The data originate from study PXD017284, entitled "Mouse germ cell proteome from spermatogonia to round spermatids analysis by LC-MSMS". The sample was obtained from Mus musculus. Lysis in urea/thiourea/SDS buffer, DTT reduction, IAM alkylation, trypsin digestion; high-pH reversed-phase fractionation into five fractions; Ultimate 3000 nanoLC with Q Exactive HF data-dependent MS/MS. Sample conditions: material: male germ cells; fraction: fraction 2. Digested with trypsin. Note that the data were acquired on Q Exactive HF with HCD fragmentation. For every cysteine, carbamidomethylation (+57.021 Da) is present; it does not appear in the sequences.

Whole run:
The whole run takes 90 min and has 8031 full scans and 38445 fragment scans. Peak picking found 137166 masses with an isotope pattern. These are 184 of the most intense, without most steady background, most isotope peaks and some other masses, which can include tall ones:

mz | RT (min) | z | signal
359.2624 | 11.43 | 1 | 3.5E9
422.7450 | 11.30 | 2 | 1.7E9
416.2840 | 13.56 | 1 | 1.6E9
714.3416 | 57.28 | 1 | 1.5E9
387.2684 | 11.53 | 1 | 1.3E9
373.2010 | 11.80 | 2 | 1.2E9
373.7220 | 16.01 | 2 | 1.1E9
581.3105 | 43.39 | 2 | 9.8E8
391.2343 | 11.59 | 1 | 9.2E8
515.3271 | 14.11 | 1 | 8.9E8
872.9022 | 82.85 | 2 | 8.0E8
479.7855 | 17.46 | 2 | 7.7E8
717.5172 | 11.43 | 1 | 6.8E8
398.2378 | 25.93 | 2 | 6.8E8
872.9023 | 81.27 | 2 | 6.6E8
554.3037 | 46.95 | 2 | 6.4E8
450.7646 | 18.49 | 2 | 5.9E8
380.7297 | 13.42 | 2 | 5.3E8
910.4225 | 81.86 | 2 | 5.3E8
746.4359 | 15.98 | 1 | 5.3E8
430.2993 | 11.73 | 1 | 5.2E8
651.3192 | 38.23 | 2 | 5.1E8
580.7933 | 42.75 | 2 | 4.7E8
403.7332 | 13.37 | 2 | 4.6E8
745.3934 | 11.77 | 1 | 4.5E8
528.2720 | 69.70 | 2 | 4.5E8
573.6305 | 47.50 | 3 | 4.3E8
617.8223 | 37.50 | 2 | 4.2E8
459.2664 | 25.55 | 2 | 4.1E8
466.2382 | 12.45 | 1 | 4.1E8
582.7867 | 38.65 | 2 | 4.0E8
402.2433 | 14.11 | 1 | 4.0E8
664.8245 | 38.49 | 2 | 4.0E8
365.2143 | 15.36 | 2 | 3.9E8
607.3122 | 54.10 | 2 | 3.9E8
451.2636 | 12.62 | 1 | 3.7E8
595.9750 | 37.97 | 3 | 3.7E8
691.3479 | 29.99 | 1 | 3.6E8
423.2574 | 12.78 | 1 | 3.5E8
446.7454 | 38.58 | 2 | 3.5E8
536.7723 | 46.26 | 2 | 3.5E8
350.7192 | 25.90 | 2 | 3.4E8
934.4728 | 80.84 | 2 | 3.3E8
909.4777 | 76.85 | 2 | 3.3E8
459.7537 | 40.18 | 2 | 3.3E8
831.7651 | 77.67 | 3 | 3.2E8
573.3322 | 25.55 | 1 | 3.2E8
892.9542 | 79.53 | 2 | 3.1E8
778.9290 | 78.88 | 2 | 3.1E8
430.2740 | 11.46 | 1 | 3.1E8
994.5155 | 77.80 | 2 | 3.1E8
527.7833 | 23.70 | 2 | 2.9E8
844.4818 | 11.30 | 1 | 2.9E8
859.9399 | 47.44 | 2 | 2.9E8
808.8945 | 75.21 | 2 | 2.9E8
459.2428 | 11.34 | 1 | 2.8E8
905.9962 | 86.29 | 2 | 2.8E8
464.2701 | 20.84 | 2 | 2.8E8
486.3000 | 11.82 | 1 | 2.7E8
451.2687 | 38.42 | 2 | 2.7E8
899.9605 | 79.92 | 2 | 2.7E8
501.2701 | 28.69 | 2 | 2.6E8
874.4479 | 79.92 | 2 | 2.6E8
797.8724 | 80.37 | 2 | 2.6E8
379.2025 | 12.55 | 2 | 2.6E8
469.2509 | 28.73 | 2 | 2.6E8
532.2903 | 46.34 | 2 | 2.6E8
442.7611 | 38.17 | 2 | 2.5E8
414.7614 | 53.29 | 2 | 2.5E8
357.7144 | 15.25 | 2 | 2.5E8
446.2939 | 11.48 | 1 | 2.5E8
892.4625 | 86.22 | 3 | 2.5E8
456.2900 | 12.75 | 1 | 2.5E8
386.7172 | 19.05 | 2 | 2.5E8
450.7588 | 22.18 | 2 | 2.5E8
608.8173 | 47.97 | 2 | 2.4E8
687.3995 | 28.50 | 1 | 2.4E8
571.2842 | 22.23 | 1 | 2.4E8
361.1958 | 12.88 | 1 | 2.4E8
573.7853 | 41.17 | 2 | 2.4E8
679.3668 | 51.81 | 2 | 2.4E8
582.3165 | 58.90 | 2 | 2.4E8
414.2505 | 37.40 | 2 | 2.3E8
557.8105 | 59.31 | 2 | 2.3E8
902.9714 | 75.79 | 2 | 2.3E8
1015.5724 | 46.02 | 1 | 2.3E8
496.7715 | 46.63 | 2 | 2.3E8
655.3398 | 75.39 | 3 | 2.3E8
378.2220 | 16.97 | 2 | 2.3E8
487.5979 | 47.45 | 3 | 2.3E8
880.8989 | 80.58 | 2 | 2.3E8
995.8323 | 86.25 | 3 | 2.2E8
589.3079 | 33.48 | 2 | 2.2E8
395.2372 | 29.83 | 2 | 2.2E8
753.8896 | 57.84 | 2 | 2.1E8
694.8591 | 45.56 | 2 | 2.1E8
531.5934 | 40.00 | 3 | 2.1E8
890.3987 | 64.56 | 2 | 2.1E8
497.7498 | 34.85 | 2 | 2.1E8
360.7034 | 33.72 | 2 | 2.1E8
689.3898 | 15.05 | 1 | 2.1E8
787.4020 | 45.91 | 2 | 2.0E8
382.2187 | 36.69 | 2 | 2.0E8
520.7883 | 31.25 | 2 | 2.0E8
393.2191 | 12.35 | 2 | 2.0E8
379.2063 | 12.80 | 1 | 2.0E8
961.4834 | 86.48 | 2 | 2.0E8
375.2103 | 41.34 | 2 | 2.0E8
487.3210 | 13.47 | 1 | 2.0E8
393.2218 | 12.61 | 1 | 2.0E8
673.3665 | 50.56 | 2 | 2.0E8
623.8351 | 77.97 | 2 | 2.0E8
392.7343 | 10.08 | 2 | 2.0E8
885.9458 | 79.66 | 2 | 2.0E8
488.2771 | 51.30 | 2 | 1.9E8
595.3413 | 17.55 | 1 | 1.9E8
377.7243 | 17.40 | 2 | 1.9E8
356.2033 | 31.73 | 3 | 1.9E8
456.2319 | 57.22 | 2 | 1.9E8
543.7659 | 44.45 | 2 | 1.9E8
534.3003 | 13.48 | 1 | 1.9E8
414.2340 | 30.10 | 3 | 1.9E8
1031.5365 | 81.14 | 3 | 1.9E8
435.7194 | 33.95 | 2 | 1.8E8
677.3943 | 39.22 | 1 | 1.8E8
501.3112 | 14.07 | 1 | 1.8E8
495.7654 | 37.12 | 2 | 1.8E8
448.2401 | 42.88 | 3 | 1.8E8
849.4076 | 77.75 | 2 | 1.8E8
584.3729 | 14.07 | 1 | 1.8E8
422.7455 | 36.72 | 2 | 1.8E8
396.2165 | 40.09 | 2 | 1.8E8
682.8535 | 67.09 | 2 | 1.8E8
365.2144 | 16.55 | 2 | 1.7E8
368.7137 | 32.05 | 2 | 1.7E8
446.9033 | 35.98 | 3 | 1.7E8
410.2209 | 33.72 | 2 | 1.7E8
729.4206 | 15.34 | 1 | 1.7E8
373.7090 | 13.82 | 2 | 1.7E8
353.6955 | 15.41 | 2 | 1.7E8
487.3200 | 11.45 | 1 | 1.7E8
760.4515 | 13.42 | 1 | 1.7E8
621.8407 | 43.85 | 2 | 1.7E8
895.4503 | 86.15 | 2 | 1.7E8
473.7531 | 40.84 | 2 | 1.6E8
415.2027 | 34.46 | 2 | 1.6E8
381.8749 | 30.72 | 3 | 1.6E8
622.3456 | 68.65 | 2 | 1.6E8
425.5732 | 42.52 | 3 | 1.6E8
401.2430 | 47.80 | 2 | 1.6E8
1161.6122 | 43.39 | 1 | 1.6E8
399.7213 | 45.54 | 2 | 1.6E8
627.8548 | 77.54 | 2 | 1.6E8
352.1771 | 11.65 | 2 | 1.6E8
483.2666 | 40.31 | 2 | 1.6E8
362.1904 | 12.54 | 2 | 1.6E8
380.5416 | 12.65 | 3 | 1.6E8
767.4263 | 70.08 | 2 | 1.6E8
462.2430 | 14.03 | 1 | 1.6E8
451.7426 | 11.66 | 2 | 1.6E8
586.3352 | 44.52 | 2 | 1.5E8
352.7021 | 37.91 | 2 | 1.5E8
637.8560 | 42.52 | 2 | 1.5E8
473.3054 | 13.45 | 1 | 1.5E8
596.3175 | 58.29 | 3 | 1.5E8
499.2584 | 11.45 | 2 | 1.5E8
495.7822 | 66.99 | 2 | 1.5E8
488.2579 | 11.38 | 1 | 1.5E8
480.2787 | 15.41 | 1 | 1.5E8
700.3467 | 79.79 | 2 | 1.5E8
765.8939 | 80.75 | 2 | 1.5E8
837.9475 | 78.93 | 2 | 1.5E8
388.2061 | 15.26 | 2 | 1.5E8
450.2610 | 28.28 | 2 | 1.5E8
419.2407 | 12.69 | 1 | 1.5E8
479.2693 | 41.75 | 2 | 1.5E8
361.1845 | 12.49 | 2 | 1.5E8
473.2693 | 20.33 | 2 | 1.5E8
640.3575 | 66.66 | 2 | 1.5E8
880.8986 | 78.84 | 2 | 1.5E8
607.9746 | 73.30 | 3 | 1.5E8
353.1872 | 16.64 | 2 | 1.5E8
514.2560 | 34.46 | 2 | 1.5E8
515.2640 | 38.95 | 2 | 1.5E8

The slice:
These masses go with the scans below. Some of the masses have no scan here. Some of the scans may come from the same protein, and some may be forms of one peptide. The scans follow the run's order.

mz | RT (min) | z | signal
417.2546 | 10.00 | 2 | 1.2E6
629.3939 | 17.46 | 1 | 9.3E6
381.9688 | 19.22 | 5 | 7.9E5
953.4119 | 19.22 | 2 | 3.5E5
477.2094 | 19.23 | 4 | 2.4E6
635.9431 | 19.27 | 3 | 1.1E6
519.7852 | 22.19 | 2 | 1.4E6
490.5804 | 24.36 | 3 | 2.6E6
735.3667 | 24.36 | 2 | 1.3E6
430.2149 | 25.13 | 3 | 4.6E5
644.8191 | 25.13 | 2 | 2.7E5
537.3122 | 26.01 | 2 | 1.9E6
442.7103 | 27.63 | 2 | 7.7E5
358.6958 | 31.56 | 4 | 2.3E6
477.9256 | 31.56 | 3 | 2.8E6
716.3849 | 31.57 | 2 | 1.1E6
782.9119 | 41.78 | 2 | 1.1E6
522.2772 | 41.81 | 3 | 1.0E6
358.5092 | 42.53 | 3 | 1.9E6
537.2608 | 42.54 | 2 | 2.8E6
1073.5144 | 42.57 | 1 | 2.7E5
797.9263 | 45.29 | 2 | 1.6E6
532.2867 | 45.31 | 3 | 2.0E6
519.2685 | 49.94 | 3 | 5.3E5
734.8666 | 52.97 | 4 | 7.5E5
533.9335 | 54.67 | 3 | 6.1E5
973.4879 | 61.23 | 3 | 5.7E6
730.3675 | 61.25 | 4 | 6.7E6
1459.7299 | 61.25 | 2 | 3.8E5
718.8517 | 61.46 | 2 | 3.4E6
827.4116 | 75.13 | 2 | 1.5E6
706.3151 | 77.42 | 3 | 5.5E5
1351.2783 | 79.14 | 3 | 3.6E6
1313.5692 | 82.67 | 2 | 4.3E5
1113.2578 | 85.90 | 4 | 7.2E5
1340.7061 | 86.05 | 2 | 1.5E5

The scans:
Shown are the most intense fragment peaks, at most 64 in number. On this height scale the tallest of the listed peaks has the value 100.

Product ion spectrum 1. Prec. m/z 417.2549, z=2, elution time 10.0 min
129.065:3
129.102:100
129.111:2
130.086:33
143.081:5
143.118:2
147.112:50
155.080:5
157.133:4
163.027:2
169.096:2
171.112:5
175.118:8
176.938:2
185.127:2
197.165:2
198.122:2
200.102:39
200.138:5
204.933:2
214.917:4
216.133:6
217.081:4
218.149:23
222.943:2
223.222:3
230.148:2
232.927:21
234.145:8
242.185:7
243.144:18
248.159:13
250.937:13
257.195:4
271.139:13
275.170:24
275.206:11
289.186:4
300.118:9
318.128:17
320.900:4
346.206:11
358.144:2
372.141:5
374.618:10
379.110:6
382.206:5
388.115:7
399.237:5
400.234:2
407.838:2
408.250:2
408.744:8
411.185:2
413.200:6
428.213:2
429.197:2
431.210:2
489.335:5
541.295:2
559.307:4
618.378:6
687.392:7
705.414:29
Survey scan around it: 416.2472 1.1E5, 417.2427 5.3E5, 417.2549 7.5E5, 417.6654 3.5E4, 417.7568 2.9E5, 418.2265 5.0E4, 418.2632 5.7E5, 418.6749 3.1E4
Proposed peptides:
- KSETLKK - 0.99
Protein: Alanine--tRNA ligase, cytoplasmic (Aars1, Q8BGQ7)
Fragment assignments:
129.102: y1-18
130.086: y1-17
147.112: y1
198.122: b2-18
216.133: b2
257.195: y2-18
275.206: y2
300.118: SET-18 internal
318.128: SET internal
408.250: prec-18(2+)
408.744: prec-17(2+)
428.213: b4-18
429.197: b4-17
431.210: SETL internal
489.335: y4
541.295: b5-18
559.307: b5
618.378: y5
687.392: b6
705.414: y6

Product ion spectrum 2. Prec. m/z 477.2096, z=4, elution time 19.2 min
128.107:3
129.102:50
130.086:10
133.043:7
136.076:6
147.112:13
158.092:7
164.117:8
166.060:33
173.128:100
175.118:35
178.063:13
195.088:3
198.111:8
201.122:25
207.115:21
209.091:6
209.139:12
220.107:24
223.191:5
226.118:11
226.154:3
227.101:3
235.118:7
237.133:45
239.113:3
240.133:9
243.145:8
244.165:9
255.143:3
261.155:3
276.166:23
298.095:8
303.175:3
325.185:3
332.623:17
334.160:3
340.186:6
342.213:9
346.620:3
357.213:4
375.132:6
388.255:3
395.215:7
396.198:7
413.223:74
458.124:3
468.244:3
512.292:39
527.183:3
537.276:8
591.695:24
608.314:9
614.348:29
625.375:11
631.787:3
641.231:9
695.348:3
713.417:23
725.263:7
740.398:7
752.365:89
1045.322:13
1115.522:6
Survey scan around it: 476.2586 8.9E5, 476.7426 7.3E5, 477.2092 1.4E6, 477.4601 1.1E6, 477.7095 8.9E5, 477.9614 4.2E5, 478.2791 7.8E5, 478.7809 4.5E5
Proposed peptides:
- VHCCPHGASCDLVHTR - 0.99
Protein: Progranulin (Grn, P28798)
Fragment assignments:
133.043: imm(C(cam))
158.092: y1-17
175.118: y1
198.111: y3-18(2+)
207.115: y3(2+)
209.139: a2
237.133: b2
276.166: y2
395.215: y3-18
396.198: y3-17
413.223: y3
458.124: HCC internal
512.292: y4
625.375: y5
641.231: b11(2+)
740.398: y6
1115.522: y10

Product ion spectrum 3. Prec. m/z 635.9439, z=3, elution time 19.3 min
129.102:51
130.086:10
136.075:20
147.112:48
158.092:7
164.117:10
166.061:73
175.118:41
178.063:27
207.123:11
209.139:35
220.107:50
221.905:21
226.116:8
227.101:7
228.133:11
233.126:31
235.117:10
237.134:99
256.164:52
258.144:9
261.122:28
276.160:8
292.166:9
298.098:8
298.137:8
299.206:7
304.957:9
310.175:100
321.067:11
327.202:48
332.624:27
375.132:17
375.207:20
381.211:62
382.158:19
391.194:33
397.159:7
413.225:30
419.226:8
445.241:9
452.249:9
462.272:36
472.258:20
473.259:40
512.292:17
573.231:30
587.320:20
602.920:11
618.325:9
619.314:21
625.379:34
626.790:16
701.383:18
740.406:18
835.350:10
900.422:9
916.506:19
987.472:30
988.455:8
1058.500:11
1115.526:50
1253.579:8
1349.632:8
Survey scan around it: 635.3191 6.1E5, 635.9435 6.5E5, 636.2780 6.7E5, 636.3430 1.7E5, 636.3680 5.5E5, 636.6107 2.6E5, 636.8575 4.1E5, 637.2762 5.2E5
The same neutral mass as scan 2, at another charge and at about the same time. Recurring here: scan 2's b2, y1, y3, y4, y5, y6 and y10.
Proposed peptides:
- VHCCPHGASCDLVHTR - 0.99
Protein: Progranulin (Grn, P28798)
Fragment assignments:
158.092: y1-17
175.118: y1
209.139: a2
237.134: b2
397.159: b3
413.225: y3
512.292: y4
602.920: y15(3+)
625.379: y5
626.790: y11(2+)
740.406: y6
835.350: y14(2+)
900.422: y7
987.472: y8
1058.500: y9
1115.526: y10
1349.632: y12

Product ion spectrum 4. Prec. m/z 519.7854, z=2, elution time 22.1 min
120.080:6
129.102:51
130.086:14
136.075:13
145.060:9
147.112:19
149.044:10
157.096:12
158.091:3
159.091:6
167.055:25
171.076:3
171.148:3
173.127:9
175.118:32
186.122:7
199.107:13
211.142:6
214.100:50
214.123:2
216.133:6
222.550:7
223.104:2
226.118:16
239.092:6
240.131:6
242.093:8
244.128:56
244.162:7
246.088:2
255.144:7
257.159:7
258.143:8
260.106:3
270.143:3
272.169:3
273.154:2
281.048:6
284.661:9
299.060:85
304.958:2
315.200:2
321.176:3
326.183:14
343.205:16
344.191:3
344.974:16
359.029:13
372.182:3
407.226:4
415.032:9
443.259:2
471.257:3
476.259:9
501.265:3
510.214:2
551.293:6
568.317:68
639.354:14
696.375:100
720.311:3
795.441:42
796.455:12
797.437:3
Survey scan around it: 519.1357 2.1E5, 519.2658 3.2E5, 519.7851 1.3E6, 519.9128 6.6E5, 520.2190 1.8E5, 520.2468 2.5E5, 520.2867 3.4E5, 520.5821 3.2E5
Proposed peptides:
- SGVVGAPQPAR - 0.99
Protein: Apoptosis regulatory protein Siva (Siva1, O54926)
Fragment assignments:
129.102: GV-28 internal
145.060: b2
157.096: GV internal
158.091: y1-17
175.118: y1
216.133: a3
226.118: b3-18
244.128: b3
284.661: y5(2+)
326.183: y3-17
343.205: y3
443.259: a6
471.257: b6
551.293: y5-17
568.317: b7
639.354: y6
696.375: b8
795.441: y8

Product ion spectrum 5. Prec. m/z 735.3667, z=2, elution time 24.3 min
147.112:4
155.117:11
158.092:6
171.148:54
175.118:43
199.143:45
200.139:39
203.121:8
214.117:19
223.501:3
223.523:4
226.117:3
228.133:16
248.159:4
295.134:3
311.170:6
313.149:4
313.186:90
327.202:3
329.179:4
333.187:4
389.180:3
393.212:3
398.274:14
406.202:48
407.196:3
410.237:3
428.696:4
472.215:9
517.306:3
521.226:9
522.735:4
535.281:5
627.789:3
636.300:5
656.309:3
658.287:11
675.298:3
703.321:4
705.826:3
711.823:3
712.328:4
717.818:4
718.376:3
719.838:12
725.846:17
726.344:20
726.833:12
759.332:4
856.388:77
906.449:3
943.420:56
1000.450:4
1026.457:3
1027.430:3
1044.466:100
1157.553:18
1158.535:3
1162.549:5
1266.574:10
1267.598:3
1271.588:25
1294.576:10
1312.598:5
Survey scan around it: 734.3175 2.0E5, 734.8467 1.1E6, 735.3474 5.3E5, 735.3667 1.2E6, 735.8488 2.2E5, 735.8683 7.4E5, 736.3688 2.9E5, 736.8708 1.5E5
Proposed peptides:
- VVNITSPTHDGSSR - 0.99
Protein: ETS-related transcription factor Elf-2 (Elf2, Q9JHC9)
Fragment assignments:
158.092: y1-17
171.148: a2
175.118: y1
199.143: b2
200.139: NI-28 internal
214.117: VN internal
228.133: NI internal
311.170: NIT-18 internal
313.186: b3
327.202: VNI internal
329.179: NIT internal
389.180: y4-17
406.202: y4
428.696: y8(2+)
472.215: y9(2+)
521.226: y5
522.735: y10(2+)
627.789: y12-17(2+)
636.300: y12(2+)
658.287: y6
759.332: y7
856.388: y8
943.420: y9
1026.457: y10-18
1027.430: y10-17
1044.466: y10
1157.553: y11
1271.588: y12

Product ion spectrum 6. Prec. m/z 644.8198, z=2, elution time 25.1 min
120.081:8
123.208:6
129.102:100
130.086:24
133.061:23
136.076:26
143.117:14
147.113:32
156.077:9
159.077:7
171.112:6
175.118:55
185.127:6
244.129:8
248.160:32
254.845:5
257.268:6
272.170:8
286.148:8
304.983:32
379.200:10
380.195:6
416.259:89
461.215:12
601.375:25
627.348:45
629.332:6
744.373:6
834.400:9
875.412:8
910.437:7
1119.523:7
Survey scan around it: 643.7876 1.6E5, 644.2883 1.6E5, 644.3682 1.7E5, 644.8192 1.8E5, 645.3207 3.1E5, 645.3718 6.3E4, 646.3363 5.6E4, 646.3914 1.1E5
Proposed peptides:
- VADKMDHLMTK - 0.99
Protein: FK506-binding protein 15 (Fkbp15, Q6P9Q6)
Fragment assignments:
129.102: y1-18
130.086: y1-17
143.117: a2
147.113: y1
171.112: b2
248.160: y2
379.200: y3
629.332: y5
744.373: y6
875.412: y7
910.437: b8

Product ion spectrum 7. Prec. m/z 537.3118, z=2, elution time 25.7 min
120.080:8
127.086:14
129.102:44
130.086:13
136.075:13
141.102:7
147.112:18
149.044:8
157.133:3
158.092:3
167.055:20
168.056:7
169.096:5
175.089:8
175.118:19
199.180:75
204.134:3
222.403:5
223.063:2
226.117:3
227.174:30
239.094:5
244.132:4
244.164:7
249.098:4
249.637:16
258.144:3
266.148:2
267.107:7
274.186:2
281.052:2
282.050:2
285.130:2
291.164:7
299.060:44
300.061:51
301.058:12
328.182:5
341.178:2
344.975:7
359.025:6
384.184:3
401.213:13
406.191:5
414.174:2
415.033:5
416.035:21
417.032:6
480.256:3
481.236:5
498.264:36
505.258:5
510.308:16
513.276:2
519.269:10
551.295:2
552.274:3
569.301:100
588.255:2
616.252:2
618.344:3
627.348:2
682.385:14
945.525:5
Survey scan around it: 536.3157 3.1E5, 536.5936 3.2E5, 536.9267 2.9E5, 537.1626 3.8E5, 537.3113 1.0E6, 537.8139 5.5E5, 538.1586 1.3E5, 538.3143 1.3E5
Proposed peptides:
- KDVIIVDSGK - 0.90
Protein: Peptidyl-prolyl cis-trans isomerase B (Ppib, P24369)
Fragment assignments:
129.102: y1-18
130.086: y1-17
147.112: y1
204.134: y2
226.117: b2-18
244.132: b2
291.164: y3
406.191: y4
505.258: y5
618.344: y6
945.525: y9

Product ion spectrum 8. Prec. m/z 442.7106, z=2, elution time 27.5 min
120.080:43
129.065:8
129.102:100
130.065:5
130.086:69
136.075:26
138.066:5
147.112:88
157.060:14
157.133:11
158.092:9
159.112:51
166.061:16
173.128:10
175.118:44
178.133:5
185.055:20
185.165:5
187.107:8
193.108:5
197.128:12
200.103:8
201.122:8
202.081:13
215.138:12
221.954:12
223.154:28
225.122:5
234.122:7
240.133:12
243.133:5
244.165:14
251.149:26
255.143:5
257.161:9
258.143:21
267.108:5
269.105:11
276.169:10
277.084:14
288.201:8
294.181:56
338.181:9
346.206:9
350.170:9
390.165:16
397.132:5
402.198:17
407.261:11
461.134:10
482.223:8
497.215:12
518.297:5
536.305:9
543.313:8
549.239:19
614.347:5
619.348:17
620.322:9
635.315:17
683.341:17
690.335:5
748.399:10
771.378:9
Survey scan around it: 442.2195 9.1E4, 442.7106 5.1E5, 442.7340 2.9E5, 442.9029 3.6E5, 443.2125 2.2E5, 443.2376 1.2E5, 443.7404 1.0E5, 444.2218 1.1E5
Proposed peptides:
- SNM[+15.9949]EIFK - 0.99
Protein: Protein SDA1 homolog (Sdad1, Q80UZ2)
Fragment assignments:
120.080: imm(F)
129.102: y1-18
130.086: y1-17
147.112: y1
185.055: b2-17
202.081: b2
276.169: y2-18
294.181: y2
390.165: M[+15.9949]EI internal
407.261: y3
461.134: b4-17
518.297: y4-18
536.305: y4
683.341: y5

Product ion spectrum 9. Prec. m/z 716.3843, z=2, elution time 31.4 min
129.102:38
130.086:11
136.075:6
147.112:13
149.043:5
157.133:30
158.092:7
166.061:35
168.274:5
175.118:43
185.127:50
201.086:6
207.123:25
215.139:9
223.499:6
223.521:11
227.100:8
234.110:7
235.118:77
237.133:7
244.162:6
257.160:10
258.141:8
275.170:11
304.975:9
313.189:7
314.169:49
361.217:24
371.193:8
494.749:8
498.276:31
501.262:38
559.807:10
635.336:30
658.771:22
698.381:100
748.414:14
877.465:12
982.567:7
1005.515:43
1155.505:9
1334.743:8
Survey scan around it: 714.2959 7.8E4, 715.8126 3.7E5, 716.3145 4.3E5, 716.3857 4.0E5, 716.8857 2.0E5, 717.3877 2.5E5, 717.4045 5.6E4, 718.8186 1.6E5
Proposed peptides:
- LAEIQELHHSVR - 0.99
Protein: Coiled-coil domain-containing protein 22 (Ccdc22, Q9JIG7)
Fragment assignments:
157.133: a2
158.092: y1-17
175.118: y1
185.127: b2
201.086: AE internal
257.160: y2-17
314.169: b3
361.217: y3
371.193: EIQ internal
494.749: y8-17(2+)
498.276: y4
559.807: y9(2+)
635.336: y5
748.414: y6
877.465: y7
1005.515: y8

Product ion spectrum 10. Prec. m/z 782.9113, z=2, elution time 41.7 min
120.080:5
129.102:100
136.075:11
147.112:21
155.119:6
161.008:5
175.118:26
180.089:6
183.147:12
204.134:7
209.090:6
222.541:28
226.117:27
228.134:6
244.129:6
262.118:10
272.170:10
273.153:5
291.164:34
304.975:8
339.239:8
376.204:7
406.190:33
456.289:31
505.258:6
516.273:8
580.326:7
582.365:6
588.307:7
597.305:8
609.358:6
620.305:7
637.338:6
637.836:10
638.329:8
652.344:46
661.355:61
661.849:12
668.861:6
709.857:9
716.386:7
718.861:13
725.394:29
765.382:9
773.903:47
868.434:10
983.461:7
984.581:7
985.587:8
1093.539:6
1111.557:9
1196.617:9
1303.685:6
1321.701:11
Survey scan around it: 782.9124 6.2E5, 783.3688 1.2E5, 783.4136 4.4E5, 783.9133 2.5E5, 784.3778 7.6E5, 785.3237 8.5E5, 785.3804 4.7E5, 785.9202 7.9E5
Relative to scan 7, this peptide measures about 491.20 Da heavier. Recurring here: that scan's y1, y2, y3, y4 and y5.
Proposed peptides:
- DKPLKDVIIVDSGK + a calcium ion in place of two protons (+37.947 Da) (site open) - 0.90
Protein: Peptidyl-prolyl cis-trans isomerase B (Ppib, P24369)
Fragment assignments:
129.102: y1-18
147.112: y1
204.134: y2
226.117: b2-18
244.129: b2
273.153: y3-18
291.164: y3
339.239: KPL internal
406.190: y4
505.258: y5
580.326: b10(2+)
582.365: b5
637.836: b11(2+)
652.344: y12-18(2+)
661.355: y12(2+)
709.857: b13(2+)
716.386: y13-18(2+)
725.394: y13(2+)
773.903: prec-18(2+)
983.461: y9
1093.539: y10-18
1111.557: y10
1303.685: y12-18
1321.701: y12

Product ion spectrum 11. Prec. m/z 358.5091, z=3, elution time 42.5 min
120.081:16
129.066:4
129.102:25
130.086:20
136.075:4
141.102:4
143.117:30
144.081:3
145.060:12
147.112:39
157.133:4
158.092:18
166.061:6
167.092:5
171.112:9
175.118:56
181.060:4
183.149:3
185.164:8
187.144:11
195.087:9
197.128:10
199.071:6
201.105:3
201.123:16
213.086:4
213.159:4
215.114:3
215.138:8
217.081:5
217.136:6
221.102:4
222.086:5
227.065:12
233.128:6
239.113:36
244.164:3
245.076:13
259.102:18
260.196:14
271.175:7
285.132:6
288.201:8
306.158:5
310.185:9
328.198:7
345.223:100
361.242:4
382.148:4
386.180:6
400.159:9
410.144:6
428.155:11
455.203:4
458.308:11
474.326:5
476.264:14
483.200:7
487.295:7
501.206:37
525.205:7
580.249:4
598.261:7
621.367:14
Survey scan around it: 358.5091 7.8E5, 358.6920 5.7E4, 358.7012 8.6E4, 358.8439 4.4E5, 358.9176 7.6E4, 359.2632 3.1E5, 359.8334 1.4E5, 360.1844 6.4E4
Proposed peptides:
- THFDPMGIR - 0.99
Protein: tRNA (guanine(27)-N(2))-dimethyltransferase (Trmt1l, A2RSY6)
Fragment assignments:
120.081: imm(F)
143.117: GI-28 internal
158.092: y1-17
171.112: GI internal
175.118: y1
213.086: DP internal
221.102: b2-18
239.113: b2
271.175: y2-17
285.132: HF internal
288.201: y2
328.198: y3-17
345.223: y3
386.180: b3
400.159: HFD internal
476.264: y4
483.200: b4-18
501.206: b4
580.249: b5-18
598.261: b5

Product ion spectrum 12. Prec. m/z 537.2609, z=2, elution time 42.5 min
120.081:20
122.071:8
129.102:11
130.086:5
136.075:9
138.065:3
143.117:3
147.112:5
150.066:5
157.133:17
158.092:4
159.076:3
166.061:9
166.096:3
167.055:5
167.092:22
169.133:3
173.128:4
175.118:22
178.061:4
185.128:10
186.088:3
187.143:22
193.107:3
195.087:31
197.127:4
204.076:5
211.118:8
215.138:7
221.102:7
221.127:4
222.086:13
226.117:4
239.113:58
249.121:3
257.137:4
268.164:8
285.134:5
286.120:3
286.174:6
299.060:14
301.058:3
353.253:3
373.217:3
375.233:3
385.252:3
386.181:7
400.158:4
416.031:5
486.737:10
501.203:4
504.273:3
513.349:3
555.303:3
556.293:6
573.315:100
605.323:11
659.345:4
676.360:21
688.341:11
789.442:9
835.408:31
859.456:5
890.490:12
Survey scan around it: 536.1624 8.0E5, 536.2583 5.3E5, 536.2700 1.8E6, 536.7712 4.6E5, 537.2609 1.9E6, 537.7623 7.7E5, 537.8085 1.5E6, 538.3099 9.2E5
The same neutral mass as scan 11, in a different charge state and at about the same time. The peaks in common include that scan's b2, b3, b4 and y1.
Proposed peptides:
- THFDPMGIR - 0.99
Protein: tRNA (guanine(27)-N(2))-dimethyltransferase (Trmt1l, A2RSY6)
Fragment assignments:
120.081: imm(F)
158.092: y1-17
175.118: y1
211.118: a2
221.102: b2-18
239.113: b2
257.137: HF-28 internal
285.134: HF internal
286.120: PMG internal
386.181: b3
400.158: HFD internal
486.737: y8(2+)
501.203: b4
556.293: y5-17
573.315: y5
688.341: y6
835.408: y7

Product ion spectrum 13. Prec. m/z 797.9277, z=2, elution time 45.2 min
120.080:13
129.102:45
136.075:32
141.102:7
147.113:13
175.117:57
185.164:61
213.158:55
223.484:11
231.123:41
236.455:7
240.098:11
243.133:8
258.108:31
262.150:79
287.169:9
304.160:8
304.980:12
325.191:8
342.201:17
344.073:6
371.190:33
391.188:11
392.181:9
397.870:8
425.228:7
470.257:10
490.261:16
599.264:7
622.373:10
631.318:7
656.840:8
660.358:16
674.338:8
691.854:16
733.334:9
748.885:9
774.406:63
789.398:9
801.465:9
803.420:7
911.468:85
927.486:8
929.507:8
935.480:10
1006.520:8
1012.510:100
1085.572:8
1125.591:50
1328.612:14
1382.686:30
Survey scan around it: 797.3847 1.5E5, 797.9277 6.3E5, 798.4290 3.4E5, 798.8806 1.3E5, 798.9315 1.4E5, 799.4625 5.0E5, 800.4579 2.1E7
Proposed peptides:
- VLEQLTHNAVVESR - 0.99
Protein: Intraflagellar transport protein 122 homolog (Ift122, Q6NWV3)
Fragment assignments:
175.117: y1
185.164: a2
213.158: b2
240.098: EQ-18 internal
243.133: LE internal
258.108: EQ internal
262.150: y2
342.201: b3
371.190: LEQ internal
391.188: y3
470.257: b4
490.261: y4
660.358: y6
691.854: y12(2+)
774.406: y7
789.398: prec-17(2+)
803.420: b7-18
911.468: y8
935.480: b8
1006.520: b9
1012.510: y9
1125.591: y10
1382.686: y12

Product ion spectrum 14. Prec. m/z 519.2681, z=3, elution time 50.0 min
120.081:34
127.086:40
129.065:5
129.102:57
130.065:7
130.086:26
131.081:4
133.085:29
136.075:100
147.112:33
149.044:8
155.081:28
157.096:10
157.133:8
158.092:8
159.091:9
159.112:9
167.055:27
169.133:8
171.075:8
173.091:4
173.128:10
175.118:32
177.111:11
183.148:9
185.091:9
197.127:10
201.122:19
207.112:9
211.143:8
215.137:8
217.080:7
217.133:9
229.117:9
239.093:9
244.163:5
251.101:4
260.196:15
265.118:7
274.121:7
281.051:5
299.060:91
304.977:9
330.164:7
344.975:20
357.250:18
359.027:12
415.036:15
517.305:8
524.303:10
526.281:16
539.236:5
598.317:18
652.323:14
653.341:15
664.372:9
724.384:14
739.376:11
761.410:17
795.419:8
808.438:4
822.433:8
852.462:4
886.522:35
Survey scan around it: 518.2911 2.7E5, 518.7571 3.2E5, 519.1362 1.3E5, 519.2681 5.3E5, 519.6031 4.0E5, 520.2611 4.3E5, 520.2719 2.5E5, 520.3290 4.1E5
Proposed peptides:
- KLDSPGYAAETYLK - 0.99
Protein: Intraflagellar transport protein 122 homolog (Ift122, Q6NWV3)
Fragment assignments:
129.102: y1-18
130.086: y1-17
136.075: imm(Y)
147.112: y1
260.196: y2
524.303: y4
598.317: b6
653.341: y5
724.384: y6
795.419: y7

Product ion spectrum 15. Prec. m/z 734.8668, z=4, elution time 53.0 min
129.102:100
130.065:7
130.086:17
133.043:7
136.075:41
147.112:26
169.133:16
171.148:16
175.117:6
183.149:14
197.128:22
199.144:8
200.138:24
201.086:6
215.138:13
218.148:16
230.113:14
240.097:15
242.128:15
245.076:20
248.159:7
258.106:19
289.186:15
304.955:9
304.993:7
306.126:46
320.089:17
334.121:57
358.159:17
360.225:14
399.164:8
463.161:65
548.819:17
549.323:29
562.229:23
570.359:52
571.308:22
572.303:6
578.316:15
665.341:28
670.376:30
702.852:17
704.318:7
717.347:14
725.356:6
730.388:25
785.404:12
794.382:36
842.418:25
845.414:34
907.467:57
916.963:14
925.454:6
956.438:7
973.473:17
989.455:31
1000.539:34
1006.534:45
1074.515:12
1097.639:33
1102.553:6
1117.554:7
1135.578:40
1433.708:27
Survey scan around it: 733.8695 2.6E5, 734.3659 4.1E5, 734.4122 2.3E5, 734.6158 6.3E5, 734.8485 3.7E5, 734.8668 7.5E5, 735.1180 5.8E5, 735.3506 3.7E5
Proposed peptides:
- KAEEIVN[+0.9840]GM[+15.9949]IEAAKPVYTQDCPLAAAK via the M+2 peak - 0.90
Protein: Alanine--tRNA ligase, cytoplasmic (Aars1, Q8BGQ7)
Fragment assignments:
129.102: y1-18
130.086: y1-17
133.043: imm(C(cam))
136.075: imm(Y)
147.112: y1
200.138: b2
218.148: y2
289.186: y3
320.089: N[+0.9840]GM[+15.9949] internal
360.225: y4
570.359: y6
571.308: b5
670.376: b6
704.318: PVYTQD internal
717.347: y13(2+)
730.388: y7
785.404: b7
842.418: b8
845.414: y8
916.963: y17(2+)
925.454: b9-64
956.438: y9-17
973.473: y9
989.455: b9
1074.515: y10
1102.553: b10
1433.708: y13

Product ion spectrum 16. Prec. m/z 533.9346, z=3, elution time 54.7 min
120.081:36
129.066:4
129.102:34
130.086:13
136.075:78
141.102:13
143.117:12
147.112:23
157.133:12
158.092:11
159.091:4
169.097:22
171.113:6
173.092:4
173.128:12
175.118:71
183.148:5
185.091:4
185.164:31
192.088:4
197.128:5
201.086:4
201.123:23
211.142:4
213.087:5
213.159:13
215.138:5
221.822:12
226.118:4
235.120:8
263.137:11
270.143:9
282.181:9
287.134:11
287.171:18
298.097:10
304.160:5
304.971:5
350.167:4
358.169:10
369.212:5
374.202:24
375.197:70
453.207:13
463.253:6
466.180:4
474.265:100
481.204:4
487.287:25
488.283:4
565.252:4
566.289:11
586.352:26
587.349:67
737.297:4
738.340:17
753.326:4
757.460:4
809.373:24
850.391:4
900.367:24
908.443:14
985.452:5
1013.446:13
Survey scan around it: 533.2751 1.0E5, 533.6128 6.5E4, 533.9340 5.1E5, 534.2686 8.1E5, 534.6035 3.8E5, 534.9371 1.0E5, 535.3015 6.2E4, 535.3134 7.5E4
Proposed peptides:
- YPHCAVN[+0.9840]GLLVAER - 0.95
Protein: ER membrane protein complex subunit 8 (Emc8, O70378)
Fragment assignments:
136.075: imm(Y)
143.117: AV-28 internal
158.092: y1-17
171.113: AV internal
173.092: AE-28 internal
175.118: y1
185.164: LV-28 internal
201.086: AE internal
213.159: LV internal
235.120: PH internal
287.134: y2-17
298.097: HC internal
304.160: y2
358.169: y3-17
375.197: y3
474.265: y4
565.252: PHCAV internal
587.349: y5
757.460: y7
900.367: b8
985.452: a9
1013.446: b9

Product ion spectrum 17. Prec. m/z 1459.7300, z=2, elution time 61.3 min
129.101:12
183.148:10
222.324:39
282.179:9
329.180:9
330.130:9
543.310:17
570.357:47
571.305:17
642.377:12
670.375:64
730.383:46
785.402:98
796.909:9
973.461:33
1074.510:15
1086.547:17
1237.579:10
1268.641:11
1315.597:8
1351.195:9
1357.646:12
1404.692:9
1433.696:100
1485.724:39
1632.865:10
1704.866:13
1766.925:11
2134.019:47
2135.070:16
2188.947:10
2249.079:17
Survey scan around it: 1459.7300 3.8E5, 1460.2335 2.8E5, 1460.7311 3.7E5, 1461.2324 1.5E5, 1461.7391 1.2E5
Proposed peptides:
- KAEEIVN[+0.9840]GMIEAAKPVYTQDCPLAAAK - 0.98
Protein: Alanine--tRNA ligase, cytoplasmic (Aars1, Q8BGQ7)
Fragment assignments:
129.101: y1-18
282.179: PLA internal
329.180: b3
330.130: AEE internal
543.310: a5
570.357: y6
571.305: b5
642.377: a6
670.375: b6
730.383: y7
785.402: b7
973.461: b9
1074.510: y10
1086.547: b10
1237.579: y11
1357.646: b13
1433.696: y13
1485.724: b14
2134.019: y20
2249.079: y21

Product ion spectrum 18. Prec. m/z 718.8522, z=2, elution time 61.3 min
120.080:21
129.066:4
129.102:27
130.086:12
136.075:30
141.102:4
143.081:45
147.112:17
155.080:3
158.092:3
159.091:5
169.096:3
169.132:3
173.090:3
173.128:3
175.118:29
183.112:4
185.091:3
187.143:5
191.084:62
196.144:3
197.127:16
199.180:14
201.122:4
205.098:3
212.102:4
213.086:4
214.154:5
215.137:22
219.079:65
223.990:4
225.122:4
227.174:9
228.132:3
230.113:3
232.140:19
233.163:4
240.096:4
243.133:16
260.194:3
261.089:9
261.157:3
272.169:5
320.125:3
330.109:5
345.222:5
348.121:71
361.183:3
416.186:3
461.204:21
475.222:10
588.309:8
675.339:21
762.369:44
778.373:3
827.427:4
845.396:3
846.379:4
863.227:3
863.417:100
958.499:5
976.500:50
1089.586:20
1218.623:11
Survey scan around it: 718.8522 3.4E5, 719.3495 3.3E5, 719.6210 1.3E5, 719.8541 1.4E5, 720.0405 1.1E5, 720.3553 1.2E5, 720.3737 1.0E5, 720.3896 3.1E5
Proposed peptides:
- SMELLTSSLNEGR - 0.99
Protein: Elongation factor-like GTPase 1 (Efl1, Q8C0D5)
Fragment assignments:
158.092: y1-17
173.128: SL-28 internal
175.118: y1
183.112: SL-18 internal
187.143: LT-28 internal
191.084: a2
197.127: LT-18 internal
199.180: LL-28 internal
201.122: SL internal
215.137: LT internal
219.079: b2
225.122: EL-18 internal
227.174: LL internal
228.132: LN internal
232.140: y2
243.133: EL internal
261.089: ME internal
320.125: a3
330.109: b3-18
348.121: b3
361.183: y3
461.204: b4
475.222: y4
588.309: y5
675.339: b6
762.369: b7
863.417: y8
958.499: y9-18
976.500: y9
1089.586: y10
1218.623: y11

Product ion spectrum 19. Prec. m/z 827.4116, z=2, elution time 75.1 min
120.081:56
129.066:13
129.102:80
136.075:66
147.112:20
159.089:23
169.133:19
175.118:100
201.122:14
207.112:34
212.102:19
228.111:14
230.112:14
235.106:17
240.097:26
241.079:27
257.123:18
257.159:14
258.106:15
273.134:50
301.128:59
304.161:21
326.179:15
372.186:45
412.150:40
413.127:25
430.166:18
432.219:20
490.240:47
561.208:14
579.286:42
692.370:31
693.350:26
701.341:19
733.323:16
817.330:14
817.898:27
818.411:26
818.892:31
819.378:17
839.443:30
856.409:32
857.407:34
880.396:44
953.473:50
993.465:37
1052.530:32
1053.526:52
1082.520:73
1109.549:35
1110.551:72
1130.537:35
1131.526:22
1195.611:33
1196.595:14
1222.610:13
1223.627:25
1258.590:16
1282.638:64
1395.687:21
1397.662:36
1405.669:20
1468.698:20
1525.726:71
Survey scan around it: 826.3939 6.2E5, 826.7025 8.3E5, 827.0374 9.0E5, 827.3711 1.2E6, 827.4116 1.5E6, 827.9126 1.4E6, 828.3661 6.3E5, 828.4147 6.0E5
Proposed peptides:
- KGADSLENFLFQER - 0.99
Protein: ATP-dependent RNA helicase DDX3Y (Ddx3y, Q62095)
Fragment assignments:
120.081: imm(F)
175.118: y1
257.159: b3
304.161: y2
372.186: b4
432.219: y3
579.286: y4
692.370: y5
701.341: b7
818.411: prec-18(2+)
818.892: prec-17(2+)
839.443: y6
953.473: y7
1082.520: y8
1195.611: y9
1222.610: b11
1282.638: y10
1397.662: y11
1468.698: y12
1525.726: y13
Likely interfering peptide: HYEMQQQQFQHLFQDWER (3+), giving b2 301.128, y3 490.240, b4 561.208, y5 733.323, b6 817.330, y6 880.396, y8 1130.537, y9 1258.590

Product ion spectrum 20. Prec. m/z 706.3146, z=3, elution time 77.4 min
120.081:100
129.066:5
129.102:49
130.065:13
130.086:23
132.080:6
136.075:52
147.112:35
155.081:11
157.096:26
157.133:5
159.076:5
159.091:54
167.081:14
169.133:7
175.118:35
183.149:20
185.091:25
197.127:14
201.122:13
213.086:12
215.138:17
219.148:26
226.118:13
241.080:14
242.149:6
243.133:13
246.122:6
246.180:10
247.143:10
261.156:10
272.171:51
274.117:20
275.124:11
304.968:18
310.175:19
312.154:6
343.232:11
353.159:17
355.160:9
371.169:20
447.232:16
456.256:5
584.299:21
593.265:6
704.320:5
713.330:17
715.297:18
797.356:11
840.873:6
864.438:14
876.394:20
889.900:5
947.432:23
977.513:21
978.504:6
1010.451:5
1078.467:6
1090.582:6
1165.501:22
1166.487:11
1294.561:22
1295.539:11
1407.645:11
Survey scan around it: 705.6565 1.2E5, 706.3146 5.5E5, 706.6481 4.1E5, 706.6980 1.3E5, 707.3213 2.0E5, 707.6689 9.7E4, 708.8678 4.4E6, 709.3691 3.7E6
Proposed peptides:
- [-17.0265]-QEVPSWLESMAYEHHYK - 0.99
Protein: ATP-dependent RNA helicase DDX3Y (Ddx3y, Q62095)
Fragment assignments:
129.102: y1-18
130.086: y1-17
136.075: imm(Y)
147.112: y1
159.091: imm(W)
213.086: a2
241.080: b2
310.175: y2
312.154: a3
353.159: PSW-18 internal
371.169: PSW internal
447.232: y3
593.265: y14(3+)
704.320: y11(2+)
713.330: y5
797.356: y12(2+)
840.873: y13(2+)
876.394: y6
947.432: y7
1078.467: y8
1165.501: y9

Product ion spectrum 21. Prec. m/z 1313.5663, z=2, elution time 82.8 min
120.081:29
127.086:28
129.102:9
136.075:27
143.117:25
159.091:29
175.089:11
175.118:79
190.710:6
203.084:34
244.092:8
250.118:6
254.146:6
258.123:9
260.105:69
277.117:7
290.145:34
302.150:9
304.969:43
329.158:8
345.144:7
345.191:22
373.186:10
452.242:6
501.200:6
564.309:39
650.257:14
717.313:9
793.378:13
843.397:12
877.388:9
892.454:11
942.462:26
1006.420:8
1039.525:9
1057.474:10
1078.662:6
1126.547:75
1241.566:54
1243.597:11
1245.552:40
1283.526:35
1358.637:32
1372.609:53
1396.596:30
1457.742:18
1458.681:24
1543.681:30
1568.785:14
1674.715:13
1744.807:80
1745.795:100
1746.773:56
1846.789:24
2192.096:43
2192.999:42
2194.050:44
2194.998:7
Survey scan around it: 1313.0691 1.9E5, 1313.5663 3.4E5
Proposed peptides:
- WAASSFETAMFINYEQVNMDDR via the M+1 peak - 0.99
Protein: Leucine carboxyl methyltransferase 1 (Lcmt1, A2RTH5)
Fragment assignments:
120.081: imm(F)
136.075: imm(Y)
159.091: imm(W)
175.118: y1
258.123: b2
290.145: y2
329.158: b3
650.257: y5
877.388: y7
1006.420: y8
1283.526: y10
1396.596: y11
1543.681: y12
1674.715: y13
1846.789: y15

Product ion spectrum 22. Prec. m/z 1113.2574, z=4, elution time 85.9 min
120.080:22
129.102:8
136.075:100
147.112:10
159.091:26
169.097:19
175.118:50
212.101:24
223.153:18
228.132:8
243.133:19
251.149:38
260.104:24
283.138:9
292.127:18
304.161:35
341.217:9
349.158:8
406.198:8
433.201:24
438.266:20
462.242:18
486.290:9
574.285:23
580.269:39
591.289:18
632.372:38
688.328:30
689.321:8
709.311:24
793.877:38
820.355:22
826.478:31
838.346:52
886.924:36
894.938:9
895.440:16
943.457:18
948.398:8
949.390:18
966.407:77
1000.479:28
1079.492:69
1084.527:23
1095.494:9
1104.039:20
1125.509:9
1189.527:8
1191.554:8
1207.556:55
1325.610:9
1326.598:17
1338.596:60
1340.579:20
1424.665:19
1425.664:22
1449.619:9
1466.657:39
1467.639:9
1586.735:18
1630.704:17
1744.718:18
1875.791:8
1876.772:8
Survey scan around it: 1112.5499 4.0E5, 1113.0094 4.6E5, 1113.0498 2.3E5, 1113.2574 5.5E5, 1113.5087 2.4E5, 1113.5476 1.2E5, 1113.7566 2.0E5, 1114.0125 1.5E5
Proposed peptides:
- NPHIPQDHEILYEWINPAYLEMDYQMQIQEEFEER via the M+2 peak - 0.98
Protein: Prolyl 3-hydroxylase OGFOD1 (Ogfod1, Q3U0K8)
Fragment assignments:
120.080: imm(F)
136.075: imm(Y)
159.091: imm(W)
169.097: PA internal
175.118: y1
212.101: b2
223.153: HI-28 internal
228.132: IN internal
243.133: EI internal
251.149: HI internal
260.104: QM internal
283.138: NPA internal
292.127: YQ internal
304.161: y2
349.158: b3
433.201: y3
462.242: b4
574.285: PAYLE internal
580.269: y4
591.289: b10(2+)
709.311: y5
793.877: b13(2+)
820.355: y6-18
838.346: y6
886.924: b14(2+)
943.457: b15(2+)
948.398: y7-18
949.390: y7-17
966.407: y7
1000.479: b16(2+)
1079.492: y8
1084.527: b18(2+)
1189.527: y9-18
1207.556: y9
1338.596: y10
1449.619: y11-17
1466.657: y11
1586.735: b13
1744.718: y13
1875.791: y14

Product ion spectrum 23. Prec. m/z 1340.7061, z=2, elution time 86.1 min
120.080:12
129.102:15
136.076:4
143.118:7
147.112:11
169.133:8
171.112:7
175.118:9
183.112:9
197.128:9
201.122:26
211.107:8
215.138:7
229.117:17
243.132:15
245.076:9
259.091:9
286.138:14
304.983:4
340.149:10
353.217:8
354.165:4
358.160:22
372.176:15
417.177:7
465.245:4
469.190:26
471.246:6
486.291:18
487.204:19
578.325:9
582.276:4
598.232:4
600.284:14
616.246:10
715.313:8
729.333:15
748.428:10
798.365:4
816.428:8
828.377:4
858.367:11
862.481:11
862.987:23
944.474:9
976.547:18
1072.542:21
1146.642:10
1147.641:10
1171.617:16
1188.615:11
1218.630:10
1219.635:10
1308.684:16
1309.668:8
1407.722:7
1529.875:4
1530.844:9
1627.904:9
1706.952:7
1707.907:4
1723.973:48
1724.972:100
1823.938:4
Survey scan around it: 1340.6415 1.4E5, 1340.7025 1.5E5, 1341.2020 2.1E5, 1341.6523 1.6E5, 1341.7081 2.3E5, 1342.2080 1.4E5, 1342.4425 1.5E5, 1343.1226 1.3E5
Proposed peptides:
- ELEDLEEVPPGNVLGIGGLQDFVLK - 0.90
Protein: Elongation factor-like GTPase 1 (Efl1, Q8C0D5)
Fragment assignments:
120.080: imm(F)
129.102: y1-18
147.112: y1
215.138: a2
243.132: b2
340.149: LED-18 internal
354.165: b3-18
358.160: LED internal
372.176: b3
465.245: PPGNV internal
469.190: b4-18
471.246: LEDL internal
487.204: b4
578.325: PPGNVL internal
582.276: b5-18
600.284: b5
729.333: b6
858.367: b7
862.481: y17(2+)
976.547: y9
1146.642: y11
1147.641: y11+i
1219.635: y23(2+)
1529.875: y15
1706.952: y17-17
1723.973: y17
1724.972: y17+i

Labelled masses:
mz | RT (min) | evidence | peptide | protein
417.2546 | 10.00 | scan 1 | KSETLKK | Aars1
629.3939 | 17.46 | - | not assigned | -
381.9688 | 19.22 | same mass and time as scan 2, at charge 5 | VHCCPHGASCDLVHTR | Grn
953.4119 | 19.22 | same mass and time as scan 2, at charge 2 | VHCCPHGASCDLVHTR | Grn
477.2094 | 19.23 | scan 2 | VHCCPHGASCDLVHTR | Grn
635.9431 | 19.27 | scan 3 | VHCCPHGASCDLVHTR | Grn
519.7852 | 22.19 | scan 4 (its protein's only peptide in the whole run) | SGVVGAPQPAR | Siva1 (rests on one peptide)
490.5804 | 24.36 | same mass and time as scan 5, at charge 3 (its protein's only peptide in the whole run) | VVNITSPTHDGSSR | Elf2 (rests on one peptide)
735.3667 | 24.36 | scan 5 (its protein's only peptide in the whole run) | VVNITSPTHDGSSR | Elf2 (rests on one peptide)
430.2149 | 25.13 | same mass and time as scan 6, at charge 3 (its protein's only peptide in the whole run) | VADKMDHLMTK | Fkbp15 (rests on one peptide)
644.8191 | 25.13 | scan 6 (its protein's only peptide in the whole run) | VADKMDHLMTK | Fkbp15 (rests on one peptide)
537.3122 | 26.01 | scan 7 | KDVIIVDSGK | Ppib
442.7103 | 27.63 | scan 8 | SNM[+15.9949]EIFK | Sdad1
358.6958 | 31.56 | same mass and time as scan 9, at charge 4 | LAEIQELHHSVR | Ccdc22
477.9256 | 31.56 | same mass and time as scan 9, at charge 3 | LAEIQELHHSVR | Ccdc22
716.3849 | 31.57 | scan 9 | LAEIQELHHSVR | Ccdc22
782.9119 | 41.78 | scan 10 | DKPLKDVIIVDSGK plus a calcium ion in place of two protons (+37.947 Da), site not determined | Ppib
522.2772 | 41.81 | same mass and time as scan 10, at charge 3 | DKPLKDVIIVDSGK with a calcium ion in place of two protons (+37.947 Da) (unlocalised) | Ppib
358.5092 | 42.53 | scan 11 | THFDPMGIR | Trmt1l
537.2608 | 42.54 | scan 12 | THFDPMGIR | Trmt1l
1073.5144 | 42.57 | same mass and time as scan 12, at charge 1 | THFDPMGIR | Trmt1l
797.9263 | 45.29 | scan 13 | VLEQLTHNAVVESR | Ift122
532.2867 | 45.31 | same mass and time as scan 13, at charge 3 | VLEQLTHNAVVESR | Ift122
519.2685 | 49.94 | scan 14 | KLDSPGYAAETYLK | Ift122
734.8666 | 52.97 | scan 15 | KAEEIVN[+0.9840]GM[+15.9949]IEAAKPVYTQDCPLAAAK via the M+2 peak | Aars1
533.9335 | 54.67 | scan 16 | YPHCAVN[+0.9840]GLLVAER | Emc8
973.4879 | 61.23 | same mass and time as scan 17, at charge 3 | KAEEIVN[+0.9840]GMIEAAKPVYTQDCPLAAAK | Aars1
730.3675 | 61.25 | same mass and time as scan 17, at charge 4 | KAEEIVN[+0.9840]GMIEAAKPVYTQDCPLAAAK | Aars1
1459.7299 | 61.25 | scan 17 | KAEEIVN[+0.9840]GMIEAAKPVYTQDCPLAAAK | Aars1
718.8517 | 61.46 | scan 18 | SMELLTSSLNEGR | Efl1
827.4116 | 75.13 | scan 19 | KGADSLENFLFQER | Ddx3y
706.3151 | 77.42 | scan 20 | [-17.0265]-QEVPSWLESMAYEHHYK | Ddx3y
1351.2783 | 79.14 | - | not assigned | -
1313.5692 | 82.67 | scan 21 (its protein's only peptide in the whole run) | WAASSFETAMFINYEQVNMDDR via the M+1 peak | Lcmt1 (rests on one peptide)
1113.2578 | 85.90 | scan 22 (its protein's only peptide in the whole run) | NPHIPQDHEILYEWINPAYLEMDYQMQIQEEFEER via the M+2 peak | Ogfod1 (rests on one peptide)
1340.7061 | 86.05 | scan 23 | ELEDLEEVPPGNVLGIGGLQDFVLK | Efl1

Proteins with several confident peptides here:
- Scans 1, 15 and 17: 2 peptides of Alanine--tRNA ligase, cytoplasmic (Aars1, Q8BGQ7). These scans cover residues 651-677 and 766-772 of its 968 residues.
- Scans 7 and 10: 2 peptides of Peptidyl-prolyl cis-trans isomerase B (Ppib, P24369). These scans cover residues 191-204 of its 216 residues.
- Scans 13 and 14: 2 peptides of Intraflagellar transport protein 122 homolog (Ift122, Q6NWV3). These scans cover residues 758-771 and 838-851 of its 1182 residues.
- Scans 18 and 23: 2 peptides of Elongation factor-like GTPase 1 (Efl1, Q8C0D5). These scans cover residues 570-594 and 775-787 of its 1127 residues.
- Scans 19 and 20: 2 peptides of ATP-dependent RNA helicase DDX3Y (Ddx3y, Q62095). These scans cover residues 451-464 and 564-580 of its 658 residues.